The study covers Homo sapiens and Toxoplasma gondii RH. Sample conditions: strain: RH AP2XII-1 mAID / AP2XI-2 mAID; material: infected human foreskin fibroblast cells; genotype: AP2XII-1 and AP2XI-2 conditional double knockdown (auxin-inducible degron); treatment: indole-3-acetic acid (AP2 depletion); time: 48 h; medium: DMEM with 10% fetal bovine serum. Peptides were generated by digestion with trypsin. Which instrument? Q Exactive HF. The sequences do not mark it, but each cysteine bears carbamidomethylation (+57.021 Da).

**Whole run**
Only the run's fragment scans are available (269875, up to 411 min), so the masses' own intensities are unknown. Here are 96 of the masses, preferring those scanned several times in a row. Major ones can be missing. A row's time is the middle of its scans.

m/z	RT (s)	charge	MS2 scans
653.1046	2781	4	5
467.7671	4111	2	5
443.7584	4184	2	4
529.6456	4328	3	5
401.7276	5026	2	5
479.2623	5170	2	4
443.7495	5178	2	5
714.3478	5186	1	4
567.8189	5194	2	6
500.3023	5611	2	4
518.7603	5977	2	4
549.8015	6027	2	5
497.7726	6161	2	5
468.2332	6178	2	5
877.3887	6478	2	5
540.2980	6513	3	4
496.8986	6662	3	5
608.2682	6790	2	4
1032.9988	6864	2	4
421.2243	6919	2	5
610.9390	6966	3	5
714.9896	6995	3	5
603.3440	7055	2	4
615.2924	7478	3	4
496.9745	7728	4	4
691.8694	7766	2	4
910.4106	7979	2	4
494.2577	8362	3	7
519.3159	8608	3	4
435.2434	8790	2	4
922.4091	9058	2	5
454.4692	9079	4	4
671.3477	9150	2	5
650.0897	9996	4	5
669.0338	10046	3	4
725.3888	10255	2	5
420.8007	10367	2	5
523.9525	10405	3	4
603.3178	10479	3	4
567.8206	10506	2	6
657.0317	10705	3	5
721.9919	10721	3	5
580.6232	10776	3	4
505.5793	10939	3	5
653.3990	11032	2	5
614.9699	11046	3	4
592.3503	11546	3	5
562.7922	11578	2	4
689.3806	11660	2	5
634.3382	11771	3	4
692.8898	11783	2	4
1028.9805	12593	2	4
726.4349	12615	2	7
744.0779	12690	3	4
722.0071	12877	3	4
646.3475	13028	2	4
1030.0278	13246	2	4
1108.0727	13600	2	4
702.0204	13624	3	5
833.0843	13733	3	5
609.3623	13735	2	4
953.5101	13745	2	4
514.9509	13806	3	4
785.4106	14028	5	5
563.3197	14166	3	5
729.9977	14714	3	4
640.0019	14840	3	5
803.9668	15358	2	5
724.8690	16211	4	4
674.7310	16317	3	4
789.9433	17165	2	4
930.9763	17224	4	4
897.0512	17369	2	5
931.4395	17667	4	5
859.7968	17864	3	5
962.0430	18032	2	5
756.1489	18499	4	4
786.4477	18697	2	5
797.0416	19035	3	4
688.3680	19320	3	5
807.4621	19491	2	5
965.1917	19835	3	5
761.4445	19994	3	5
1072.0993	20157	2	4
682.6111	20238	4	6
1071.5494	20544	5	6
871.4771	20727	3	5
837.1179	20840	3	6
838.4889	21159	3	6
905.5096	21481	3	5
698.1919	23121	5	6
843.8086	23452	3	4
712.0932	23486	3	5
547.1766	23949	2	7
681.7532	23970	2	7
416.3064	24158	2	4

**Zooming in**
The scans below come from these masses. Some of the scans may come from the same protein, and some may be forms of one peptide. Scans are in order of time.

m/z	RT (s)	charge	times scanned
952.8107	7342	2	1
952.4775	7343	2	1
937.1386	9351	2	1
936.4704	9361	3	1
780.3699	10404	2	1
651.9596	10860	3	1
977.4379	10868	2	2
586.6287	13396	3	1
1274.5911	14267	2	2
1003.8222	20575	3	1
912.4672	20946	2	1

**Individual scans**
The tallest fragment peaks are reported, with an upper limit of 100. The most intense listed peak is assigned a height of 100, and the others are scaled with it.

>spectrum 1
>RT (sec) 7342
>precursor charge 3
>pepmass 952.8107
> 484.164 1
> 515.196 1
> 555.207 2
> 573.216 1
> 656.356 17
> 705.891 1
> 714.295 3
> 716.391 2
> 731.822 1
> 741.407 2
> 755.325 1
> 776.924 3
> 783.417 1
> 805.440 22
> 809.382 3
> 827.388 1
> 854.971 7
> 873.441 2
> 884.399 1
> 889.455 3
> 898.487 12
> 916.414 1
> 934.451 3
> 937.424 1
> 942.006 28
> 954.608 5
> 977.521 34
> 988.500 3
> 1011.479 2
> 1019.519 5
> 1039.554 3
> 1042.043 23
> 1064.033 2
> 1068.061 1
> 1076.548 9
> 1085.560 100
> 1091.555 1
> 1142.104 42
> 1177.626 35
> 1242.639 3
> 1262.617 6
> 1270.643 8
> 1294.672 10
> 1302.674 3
Potential peptides: {"EDAGEALSEASSVGAAVPGTPSRPTLTER via the M+1 peak": "99%"}
Source protein: Putative methyltransferase (BN1205_057880, A0A0F7UV48, Toxoplasma gondii)
Labelled peaks: 484.16 is b5-H2O; 555.21 is b6-H2O; 573.22 is b6; 656.36 is y12²⁺; 705.89 is y13²⁺; 716.39 is y6; 741.41 is y14²⁺; 755.33 is b8-H2O; 776.92 is y15²⁺; 805.44 is y16²⁺; 854.97 is y17²⁺; 898.49 is y18²⁺; 942.01 is y19²⁺; 977.52 is y20²⁺; 1039.55 is y9-NH3; 1042.04 is y21²⁺; 1076.55 is y22-H2O²⁺; 1085.56 is y22²⁺; 1142.10 is y23²⁺; 1177.63 is y24²⁺; 1270.64 is y26²⁺; 1294.67 is y12-NH3

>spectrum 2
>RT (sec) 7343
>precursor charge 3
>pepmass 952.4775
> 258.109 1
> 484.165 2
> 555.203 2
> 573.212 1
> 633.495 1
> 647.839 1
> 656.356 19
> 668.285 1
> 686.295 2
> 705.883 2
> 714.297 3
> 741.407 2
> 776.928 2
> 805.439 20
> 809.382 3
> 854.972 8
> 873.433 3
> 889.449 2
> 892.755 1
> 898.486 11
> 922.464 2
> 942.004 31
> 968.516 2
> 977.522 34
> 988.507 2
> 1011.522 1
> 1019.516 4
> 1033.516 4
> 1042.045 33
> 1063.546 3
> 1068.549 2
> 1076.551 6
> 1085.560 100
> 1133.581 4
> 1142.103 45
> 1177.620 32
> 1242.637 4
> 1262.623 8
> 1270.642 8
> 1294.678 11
Potential peptides: {"EDAGEALSEASSVGAAVPGTPSRPTLTER": "99%"}
Source protein: Putative methyltransferase (BN1205_057880, A0A0F7UV48, Toxoplasma gondii)
Labelled peaks: 258.11 is int. AGE; 484.17 is b5-H2O; 555.20 is b6-H2O; 573.21 is b6; 647.84 is y12-NH3²⁺; 656.36 is y12²⁺; 668.29 is b7-H2O; 686.30 is b7; 705.88 is y13²⁺; 741.41 is y14²⁺; 776.93 is y15²⁺; 805.44 is y16²⁺; 854.97 is y17²⁺; 898.49 is y18²⁺; 942.00 is y19²⁺; 968.52 is y20-H2O²⁺; 977.52 is y20²⁺; 1042.05 is y21²⁺; 1076.55 is y22-H2O²⁺; 1085.56 is y22²⁺; 1133.58 is y23-NH3²⁺; 1142.10 is y23²⁺; 1177.62 is y24²⁺; 1270.64 is y26²⁺; 1294.68 is y12-NH3

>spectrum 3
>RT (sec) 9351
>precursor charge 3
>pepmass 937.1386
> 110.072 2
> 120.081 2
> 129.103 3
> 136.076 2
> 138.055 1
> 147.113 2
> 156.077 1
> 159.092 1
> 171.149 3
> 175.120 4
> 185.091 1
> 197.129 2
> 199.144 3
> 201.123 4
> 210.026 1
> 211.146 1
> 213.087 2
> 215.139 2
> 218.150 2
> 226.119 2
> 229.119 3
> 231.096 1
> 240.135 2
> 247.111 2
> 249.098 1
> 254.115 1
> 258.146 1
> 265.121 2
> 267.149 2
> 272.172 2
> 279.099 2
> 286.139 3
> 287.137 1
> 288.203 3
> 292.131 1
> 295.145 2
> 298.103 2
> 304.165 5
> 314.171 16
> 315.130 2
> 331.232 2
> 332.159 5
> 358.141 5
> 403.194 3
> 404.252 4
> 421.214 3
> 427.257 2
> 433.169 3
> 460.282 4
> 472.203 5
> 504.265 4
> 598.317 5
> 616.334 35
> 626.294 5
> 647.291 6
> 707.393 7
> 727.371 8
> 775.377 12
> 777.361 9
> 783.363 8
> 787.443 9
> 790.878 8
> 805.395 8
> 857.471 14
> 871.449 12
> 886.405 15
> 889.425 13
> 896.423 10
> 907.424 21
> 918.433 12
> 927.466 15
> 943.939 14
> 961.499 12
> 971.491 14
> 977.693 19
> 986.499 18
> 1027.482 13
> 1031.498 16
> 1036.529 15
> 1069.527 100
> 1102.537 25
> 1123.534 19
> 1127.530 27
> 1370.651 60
Potential peptides: {"VVDLQDPVTGQTALHMAAANGEEEIAK via the M+2 peak": "98%"}
Source protein: Putative methyltransferase (BN1205_057880, A0A0F7UV48, Toxoplasma gondii)
Labelled peaks: 110.07 is imm H; 129.10 is y1-H2O; 147.11 is y1; 171.15 is a2; 199.14 is b2; 201.12 is y2-NH3; 218.15 is y2; 240.14 is int. VTG-H2O; 258.15 is int. VTG; 287.14 is int. TGQ; 314.17 is b3; 331.23 is y3; 427.26 is b4; 460.28 is y4; 472.20 is int. DLQD; 775.38 is y7; 889.43 is y8; 1031.50 is y10; 1036.53 is b21-H2O²⁺; 1069.53 is y21²⁺; 1102.54 is y11; 1370.65 is y13

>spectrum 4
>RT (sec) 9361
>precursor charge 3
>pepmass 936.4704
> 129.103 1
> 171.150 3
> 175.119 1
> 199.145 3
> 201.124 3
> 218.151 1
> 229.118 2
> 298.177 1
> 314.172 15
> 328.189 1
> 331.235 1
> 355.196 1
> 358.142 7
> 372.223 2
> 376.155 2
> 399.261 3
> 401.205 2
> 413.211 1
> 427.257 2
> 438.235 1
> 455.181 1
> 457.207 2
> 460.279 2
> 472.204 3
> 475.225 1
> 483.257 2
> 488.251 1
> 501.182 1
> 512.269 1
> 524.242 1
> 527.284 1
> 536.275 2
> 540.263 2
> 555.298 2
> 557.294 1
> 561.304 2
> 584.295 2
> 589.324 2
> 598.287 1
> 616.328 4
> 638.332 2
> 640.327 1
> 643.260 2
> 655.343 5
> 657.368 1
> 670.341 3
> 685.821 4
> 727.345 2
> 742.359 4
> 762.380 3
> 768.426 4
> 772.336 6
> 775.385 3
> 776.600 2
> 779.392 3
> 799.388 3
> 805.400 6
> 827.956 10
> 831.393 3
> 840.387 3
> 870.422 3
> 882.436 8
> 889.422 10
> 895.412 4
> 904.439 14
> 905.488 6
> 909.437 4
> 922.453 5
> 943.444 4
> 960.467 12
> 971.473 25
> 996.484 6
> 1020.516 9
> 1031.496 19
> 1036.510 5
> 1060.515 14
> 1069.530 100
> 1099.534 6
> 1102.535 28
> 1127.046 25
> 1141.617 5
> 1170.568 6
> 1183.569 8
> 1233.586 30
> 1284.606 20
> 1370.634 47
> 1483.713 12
Potential peptides: {"VVDLQDPVTGQTALHMAAANGEEEIAK": "99%"}
Source protein: Putative methyltransferase (BN1205_057880, A0A0F7UV48, Toxoplasma gondii)
Labelled peaks: 129.10 is y1-H2O; 171.15 is a2; 199.15 is b2; 201.12 is y2-NH3; 218.15 is y2; 229.12 is int. DL; 298.18 is int. PVT; 314.17 is b3; 328.19 is int. VDL; 331.24 is y3; 355.20 is int. PVTG; 399.26 is a4; 427.26 is b4; 460.28 is y4; 472.20 is int. DLQD; 483.26 is int. PVTGQ; 589.32 is y5; 670.34 is b6; 685.82 is y13²⁺; 742.36 is y14²⁺; 775.39 is y7; 779.39 is b15-NH3²⁺; 870.42 is y25³⁺; 889.42 is y8; 943.44 is y9-NH3; 960.47 is y9; 971.47 is y19²⁺; 1031.50 is y10; 1036.51 is b21-H2O²⁺; 1060.52 is y21-H2O²⁺; 1069.53 is y21²⁺; 1102.54 is y11; 1127.05 is y22²⁺; 1233.59 is y12; 1370.63 is y13; 1483.71 is y14

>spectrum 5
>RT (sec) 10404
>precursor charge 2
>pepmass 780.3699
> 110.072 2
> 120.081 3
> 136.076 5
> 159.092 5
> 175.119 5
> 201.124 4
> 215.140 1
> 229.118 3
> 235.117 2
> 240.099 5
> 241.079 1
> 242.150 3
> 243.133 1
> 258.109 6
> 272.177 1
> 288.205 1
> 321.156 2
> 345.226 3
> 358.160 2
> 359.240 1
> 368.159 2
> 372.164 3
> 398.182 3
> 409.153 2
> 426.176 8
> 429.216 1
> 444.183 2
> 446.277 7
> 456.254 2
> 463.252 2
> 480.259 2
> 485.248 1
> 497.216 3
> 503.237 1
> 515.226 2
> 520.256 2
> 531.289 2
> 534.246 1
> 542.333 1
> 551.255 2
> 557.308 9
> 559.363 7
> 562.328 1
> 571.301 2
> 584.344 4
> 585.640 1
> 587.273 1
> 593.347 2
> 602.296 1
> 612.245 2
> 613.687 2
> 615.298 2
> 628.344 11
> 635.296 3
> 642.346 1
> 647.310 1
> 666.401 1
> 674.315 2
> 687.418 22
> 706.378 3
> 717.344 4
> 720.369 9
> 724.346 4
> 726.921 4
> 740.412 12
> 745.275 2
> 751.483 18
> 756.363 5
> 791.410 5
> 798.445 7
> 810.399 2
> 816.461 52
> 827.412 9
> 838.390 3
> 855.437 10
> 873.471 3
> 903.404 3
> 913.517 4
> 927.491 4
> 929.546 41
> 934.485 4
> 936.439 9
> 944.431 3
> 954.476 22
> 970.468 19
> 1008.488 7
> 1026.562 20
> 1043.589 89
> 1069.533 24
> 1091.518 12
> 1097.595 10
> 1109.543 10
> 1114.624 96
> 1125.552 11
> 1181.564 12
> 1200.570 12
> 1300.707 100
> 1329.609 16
Potential peptides: {"VEEMVDDFIYAAR via the M+2 peak": "90%"}
Source protein: Putative methyltransferase (BN1205_057880, A0A0F7UV48, Toxoplasma gondii)
Labelled peaks: 120.08 is imm F; 136.08 is imm Y; 175.12 is y1; 201.12 is a2; 229.12 is b2; 358.16 is b3; 480.26 is y4; 593.35 is y5; 740.41 is y6; 855.44 is y7; 970.47 is y8; 1069.53 is y9; 1200.57 is y10; 1329.61 is y11

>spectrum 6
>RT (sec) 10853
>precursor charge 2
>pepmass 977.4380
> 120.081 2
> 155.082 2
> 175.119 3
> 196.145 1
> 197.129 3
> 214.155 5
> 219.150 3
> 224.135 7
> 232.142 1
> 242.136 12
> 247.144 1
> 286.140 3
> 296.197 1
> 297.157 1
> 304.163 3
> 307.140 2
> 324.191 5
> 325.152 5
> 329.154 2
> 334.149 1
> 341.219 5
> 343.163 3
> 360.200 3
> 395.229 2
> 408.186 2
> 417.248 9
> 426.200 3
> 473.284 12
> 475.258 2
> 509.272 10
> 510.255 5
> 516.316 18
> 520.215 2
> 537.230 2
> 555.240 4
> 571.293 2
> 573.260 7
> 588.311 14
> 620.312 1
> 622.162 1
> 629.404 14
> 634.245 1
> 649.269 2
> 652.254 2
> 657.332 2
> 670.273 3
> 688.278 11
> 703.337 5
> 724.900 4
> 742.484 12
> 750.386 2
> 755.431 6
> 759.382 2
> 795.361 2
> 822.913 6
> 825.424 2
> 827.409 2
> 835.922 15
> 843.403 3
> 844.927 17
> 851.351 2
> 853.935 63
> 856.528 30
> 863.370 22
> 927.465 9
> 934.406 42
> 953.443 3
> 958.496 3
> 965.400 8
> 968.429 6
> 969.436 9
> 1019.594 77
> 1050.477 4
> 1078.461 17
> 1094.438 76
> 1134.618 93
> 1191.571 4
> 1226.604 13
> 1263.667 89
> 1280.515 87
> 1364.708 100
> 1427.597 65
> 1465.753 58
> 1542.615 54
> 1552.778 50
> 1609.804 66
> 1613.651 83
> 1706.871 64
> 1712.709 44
Potential peptides: {"QLVADFWCACDDIQGR": "99%"}
Source protein: Elongation factor 1-gamma, putative (BN1205_007630, B9Q2T3, Toxoplasma gondii)
Labelled peaks: 120.08 is imm F; 175.12 is y1; 214.16 is a2; 232.14 is y2; 286.14 is int. VAD; 324.19 is b3-NH3; 341.22 is b3; 360.20 is y3; 395.23 is b4-NH3; 473.28 is y4; 509.27 is b5-H2O; 510.26 is b5-NH3; 588.31 is y5; 657.33 is b6-NH3; 703.34 is y6; 843.40 is b7-NH3; 863.37 is y7; 934.41 is y8; 968.43 is prec-H2O²⁺; 1094.44 is y9; 1280.52 is y10; 1427.60 is y11; 1542.62 is y12; 1613.65 is y13; 1712.71 is y14

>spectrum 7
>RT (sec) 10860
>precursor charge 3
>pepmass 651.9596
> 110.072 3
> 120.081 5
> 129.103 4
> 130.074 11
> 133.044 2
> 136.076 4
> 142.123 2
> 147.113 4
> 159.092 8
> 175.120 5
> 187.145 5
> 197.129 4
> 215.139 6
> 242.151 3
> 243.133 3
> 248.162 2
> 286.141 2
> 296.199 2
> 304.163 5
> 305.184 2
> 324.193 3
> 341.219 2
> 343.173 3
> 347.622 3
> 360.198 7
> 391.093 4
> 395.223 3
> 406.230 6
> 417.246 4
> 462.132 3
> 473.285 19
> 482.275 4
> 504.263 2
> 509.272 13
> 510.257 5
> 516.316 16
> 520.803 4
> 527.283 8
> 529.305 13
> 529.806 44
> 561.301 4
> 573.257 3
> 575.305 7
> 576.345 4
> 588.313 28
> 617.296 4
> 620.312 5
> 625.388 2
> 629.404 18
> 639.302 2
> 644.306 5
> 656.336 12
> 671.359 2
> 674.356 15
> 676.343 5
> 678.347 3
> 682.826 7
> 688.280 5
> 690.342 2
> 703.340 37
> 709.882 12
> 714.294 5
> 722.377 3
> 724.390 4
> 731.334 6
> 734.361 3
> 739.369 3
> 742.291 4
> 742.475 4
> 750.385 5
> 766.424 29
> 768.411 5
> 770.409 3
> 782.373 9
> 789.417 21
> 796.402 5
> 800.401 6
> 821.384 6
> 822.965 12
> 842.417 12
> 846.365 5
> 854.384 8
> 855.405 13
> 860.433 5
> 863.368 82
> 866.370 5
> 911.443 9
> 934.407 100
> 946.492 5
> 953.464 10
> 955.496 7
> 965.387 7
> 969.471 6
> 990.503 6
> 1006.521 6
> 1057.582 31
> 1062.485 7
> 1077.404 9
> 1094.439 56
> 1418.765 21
The same neutral mass as scan 6, at another charge and at about the same time. The peaks in common include scan 6's y1, y3, y4, y5, y6, y7, y8 and y9.
Potential peptides: {"QLVADFWCACDDIQGR": "99%"}
Source protein: Elongation factor 1-gamma, putative (BN1205_007630, B9Q2T3, Toxoplasma gondii)
Labelled peaks: 120.08 is imm F; 133.04 is imm C(cam); 159.09 is imm W; 175.12 is y1; 242.15 is b2; 286.14 is int. VAD; 324.19 is b3-NH3; 341.22 is b3; 343.17 is y3-NH3; 360.20 is y3; 391.09 is int. CDD; 462.13 is int. ACDD; 473.29 is y4; 509.27 is b5-H2O; 510.26 is b5-NH3; 527.28 is b5; 588.31 is y5; 656.34 is b6-H2O; 674.36 is b6; 703.34 is y6; 714.29 is y11²⁺; 842.42 is b7-H2O; 860.43 is b7; 863.37 is y7; 934.41 is y8; 1077.40 is y9-NH3; 1094.44 is y9

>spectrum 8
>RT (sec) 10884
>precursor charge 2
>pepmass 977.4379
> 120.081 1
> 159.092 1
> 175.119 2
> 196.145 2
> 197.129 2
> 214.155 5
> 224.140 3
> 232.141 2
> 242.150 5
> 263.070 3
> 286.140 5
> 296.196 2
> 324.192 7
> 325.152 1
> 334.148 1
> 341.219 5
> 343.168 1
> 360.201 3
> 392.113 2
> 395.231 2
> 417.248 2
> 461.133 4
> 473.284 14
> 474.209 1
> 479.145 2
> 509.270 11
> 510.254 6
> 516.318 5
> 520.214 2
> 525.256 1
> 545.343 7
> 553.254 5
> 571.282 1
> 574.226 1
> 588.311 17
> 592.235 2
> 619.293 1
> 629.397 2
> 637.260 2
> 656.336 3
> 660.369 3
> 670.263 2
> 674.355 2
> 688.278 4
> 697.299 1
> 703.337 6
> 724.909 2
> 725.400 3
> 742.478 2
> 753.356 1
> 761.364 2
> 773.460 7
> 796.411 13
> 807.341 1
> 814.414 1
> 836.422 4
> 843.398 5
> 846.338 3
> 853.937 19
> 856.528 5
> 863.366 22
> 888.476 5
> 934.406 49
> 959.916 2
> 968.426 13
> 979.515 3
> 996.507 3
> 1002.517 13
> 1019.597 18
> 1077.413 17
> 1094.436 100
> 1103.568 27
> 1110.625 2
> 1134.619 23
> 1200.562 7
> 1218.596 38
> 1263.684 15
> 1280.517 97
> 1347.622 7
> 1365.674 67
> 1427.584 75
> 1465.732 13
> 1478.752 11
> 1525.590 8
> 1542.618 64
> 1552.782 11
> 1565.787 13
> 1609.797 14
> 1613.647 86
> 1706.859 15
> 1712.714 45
The same precursor as scan 6. Shared peaks include scan 6's y7, y8, y9, y10, y11, y12, y13 and y14.
Potential peptides: {"QLVADFWCACDDIQGR": "99%"}
Source protein: Elongation factor 1-gamma, putative (BN1205_007630, B9Q2T3, Toxoplasma gondii)
Labelled peaks: 120.08 is imm F; 159.09 is imm W; 175.12 is y1; 214.16 is a2; 224.14 is b2-H2O; 232.14 is y2; 242.15 is b2; 286.14 is int. VAD; 324.19 is b3-NH3; 341.22 is b3; 360.20 is y3; 395.23 is b4-NH3; 473.28 is y4; 509.27 is b5-H2O; 510.25 is b5-NH3; 571.28 is y5-NH3; 588.31 is y5; 656.34 is b6-H2O; 674.36 is b6; 703.34 is y6; 843.40 is b7-NH3; 846.34 is y7-NH3; 863.37 is y7; 934.41 is y8; 968.43 is prec-H2O²⁺; 1077.41 is y9-NH3; 1094.44 is y9; 1280.52 is y10; 1427.58 is y11; 1525.59 is y12-NH3; 1542.62 is y12; 1613.65 is y13; 1712.71 is y14

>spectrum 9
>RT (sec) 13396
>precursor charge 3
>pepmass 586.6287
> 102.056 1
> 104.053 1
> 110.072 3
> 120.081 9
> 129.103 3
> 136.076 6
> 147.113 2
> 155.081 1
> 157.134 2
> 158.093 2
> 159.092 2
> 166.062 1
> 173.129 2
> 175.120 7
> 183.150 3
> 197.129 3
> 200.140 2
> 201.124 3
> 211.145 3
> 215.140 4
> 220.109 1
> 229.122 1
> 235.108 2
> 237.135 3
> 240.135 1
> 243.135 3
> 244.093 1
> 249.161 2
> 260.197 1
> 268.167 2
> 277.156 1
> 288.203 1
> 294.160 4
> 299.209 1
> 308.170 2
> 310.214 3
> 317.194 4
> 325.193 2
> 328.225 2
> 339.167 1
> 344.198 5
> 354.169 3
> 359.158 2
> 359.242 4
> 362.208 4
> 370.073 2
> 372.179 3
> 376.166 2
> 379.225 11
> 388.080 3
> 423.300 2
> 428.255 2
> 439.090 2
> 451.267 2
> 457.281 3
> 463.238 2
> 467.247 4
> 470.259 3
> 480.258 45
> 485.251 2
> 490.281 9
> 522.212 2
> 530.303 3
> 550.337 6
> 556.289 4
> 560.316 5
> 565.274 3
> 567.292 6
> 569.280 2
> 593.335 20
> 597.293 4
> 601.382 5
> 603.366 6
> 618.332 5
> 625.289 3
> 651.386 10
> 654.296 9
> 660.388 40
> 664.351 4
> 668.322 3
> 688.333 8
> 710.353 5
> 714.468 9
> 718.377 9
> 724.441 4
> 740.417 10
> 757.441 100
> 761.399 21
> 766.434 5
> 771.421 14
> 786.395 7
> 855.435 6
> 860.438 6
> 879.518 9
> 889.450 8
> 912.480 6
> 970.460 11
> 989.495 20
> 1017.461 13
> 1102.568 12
Potential peptides: {"AKVEEMVDDFIYAAR via the M+1 peak": "99%"}
Source protein: Putative methyltransferase (BN1205_057880, A0A0F7UV48, Toxoplasma gondii)
Labelled peaks: 102.06 is imm E; 104.05 is imm M; 120.08 is imm F; 136.08 is imm Y; 158.09 is y1-NH3; 175.12 is y1; 200.14 is b2; 299.21 is b3; 317.19 is y3; 428.26 is b4; 463.24 is y4-NH3; 480.26 is y4; 593.34 is y5; 688.33 is b6; 740.42 is y6; 855.44 is y7; 970.46 is y8; 1017.46 is b9

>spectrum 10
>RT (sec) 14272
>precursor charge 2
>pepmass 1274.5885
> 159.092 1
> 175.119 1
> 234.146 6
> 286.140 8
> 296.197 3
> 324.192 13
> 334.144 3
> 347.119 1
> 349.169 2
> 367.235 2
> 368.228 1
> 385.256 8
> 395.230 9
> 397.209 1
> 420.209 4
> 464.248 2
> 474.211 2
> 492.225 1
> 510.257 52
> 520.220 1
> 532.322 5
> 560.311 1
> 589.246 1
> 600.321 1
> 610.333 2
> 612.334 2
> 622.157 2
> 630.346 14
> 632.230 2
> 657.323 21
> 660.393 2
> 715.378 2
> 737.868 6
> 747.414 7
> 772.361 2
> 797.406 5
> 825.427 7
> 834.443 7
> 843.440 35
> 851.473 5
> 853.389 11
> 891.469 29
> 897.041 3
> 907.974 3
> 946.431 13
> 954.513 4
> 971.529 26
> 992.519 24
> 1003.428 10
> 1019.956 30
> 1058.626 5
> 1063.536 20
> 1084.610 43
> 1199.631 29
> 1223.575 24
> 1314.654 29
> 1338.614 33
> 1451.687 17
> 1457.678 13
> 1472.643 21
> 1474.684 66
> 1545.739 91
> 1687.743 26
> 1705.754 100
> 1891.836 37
Potential peptides: {"[Gln->pyro-Glu]-QLVADFWCACDDIQGRPIADSK": "99%"}
Source protein: Elongation factor 1-gamma, putative (BN1205_007630, B9Q2T3, Toxoplasma gondii)
Labelled peaks: 159.09 is imm W; 234.15 is y2; 286.14 is int. VAD; 296.20 is a3; 324.19 is b3; 347.12 is int. WC; 349.17 is y3; 367.24 is a4; 395.23 is b4; 397.21 is int. PIAD; 420.21 is y4; 510.26 is b5; 520.22 is int. ADFW; 600.32 is y11²⁺; 612.33 is y6-H2O; 630.35 is y6; 657.32 is b6; 853.39 is y15²⁺; 946.43 is y16²⁺; 954.51 is y9-NH3; 971.53 is y9; 1003.43 is b8; 1019.96 is y17²⁺; 1084.61 is y10; 1199.63 is y11; 1314.65 is y12; 1457.68 is y13-NH3; 1474.68 is y13; 1545.74 is y14; 1687.74 is y15-H2O; 1705.75 is y15; 1891.84 is y16
Likely co-fragmented peptide: LLFSTYLGEGPEANSCSSGPDSTLDCATGSSQFPIR (3+), giving 175.12 is y1; 385.26 is y3; 532.32 is y4; 747.41 is y6; 834.44 is y7; 891.47 is y8; 992.52 is y9; 1223.58 is y11; 1338.61 is y12; 1451.69 is y13

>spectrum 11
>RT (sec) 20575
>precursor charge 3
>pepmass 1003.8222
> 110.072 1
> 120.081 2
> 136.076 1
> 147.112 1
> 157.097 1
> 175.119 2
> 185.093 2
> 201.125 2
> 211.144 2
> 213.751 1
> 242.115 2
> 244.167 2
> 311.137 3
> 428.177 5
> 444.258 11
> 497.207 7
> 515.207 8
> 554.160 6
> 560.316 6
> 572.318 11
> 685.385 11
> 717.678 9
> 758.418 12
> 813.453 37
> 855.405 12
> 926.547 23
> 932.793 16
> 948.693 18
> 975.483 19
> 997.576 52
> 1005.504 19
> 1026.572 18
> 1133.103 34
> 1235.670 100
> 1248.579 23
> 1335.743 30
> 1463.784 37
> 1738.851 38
Potential peptides: {"SPGSADACAAASCLVQEVTHAIQLGAPTAR": "90%"}
Source protein: Putative methyltransferase (BN1205_057880, A0A0F7UV48, Toxoplasma gondii)
Labelled peaks: 110.07 is imm H; 157.10 is a2; 175.12 is y1; 185.09 is b2; 201.13 is int. VT; 242.12 is b3; 311.14 is b4-H2O; 428.18 is int. PGSAD; 444.26 is y4; 497.21 is b6-H2O; 515.21 is b6; 572.32 is y6; 813.45 is y8; 926.55 is y9; 997.58 is y10; 1235.67 is y12; 1463.78 is y14

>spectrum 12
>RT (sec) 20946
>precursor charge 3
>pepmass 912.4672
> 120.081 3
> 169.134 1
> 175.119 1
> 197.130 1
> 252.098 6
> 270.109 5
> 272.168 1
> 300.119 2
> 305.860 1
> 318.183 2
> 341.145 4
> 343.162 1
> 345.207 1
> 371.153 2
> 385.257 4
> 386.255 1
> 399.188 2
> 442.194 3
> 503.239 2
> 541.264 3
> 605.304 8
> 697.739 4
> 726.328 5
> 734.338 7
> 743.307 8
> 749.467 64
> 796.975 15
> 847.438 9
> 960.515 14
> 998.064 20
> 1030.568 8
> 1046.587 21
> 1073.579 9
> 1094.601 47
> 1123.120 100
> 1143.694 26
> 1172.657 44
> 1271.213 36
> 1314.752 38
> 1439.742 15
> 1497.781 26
Potential peptides: {"SAISEGFNAGNMEILQLLLEHYSAK": "90%"}
Source protein: Putative methyltransferase (BN1205_057880, A0A0F7UV48, Toxoplasma gondii)
Labelled peaks: 120.08 is imm F; 605.30 is y5; 734.34 is y6; 847.44 is y7; 960.52 is y8; 1073.58 is y9; 1314.75 is y11

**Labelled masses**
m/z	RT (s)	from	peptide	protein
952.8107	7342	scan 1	EDAGEALSEASSVGAAVPGTPSRPTLTER via the M+1 peak	Putative methyltransferase (A0A0F7UV48)
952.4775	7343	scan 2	EDAGEALSEASSVGAAVPGTPSRPTLTER	Putative methyltransferase (A0A0F7UV48)
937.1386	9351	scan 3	VVDLQDPVTGQTALHMAAANGEEEIAK via the M+2 peak	Putative methyltransferase (A0A0F7UV48)
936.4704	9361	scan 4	VVDLQDPVTGQTALHMAAANGEEEIAK	Putative methyltransferase (A0A0F7UV48)
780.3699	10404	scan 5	VEEMVDDFIYAAR via the M+2 peak	Putative methyltransferase (A0A0F7UV48)
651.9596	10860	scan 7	QLVADFWCACDDIQGR	Elongation factor 1-gamma, putative (B9Q2T3)
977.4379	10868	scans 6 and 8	QLVADFWCACDDIQGR	Elongation factor 1-gamma, putative (B9Q2T3)
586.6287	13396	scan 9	AKVEEMVDDFIYAAR via the M+1 peak	Putative methyltransferase (A0A0F7UV48)
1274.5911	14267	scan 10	[Gln->pyro-Glu]-QLVADFWCACDDIQGRPIADSK	Elongation factor 1-gamma, putative (B9Q2T3)
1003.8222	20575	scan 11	SPGSADACAAASCLVQEVTHAIQLGAPTAR	Putative methyltransferase (A0A0F7UV48)
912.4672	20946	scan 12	SAISEGFNAGNMEILQLLLEHYSAK	Putative methyltransferase (A0A0F7UV48)

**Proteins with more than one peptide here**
- Scans 1, 2, 3, 4, 5, 9, 11 and 12: 6 peptides of Putative methyltransferase (BN1205_057880, A0A0F7UV48, Toxoplasma gondii). These scans cover residues 13-27, 86-112, 223-247 and 261-319 of its 622 residues.
- Scans 6, 7, 8 and 10: 2 peptides of Elongation factor 1-gamma, putative (BN1205_007630, B9Q2T3, Toxoplasma gondii). These scans cover residues 370-391 of its 394 residues.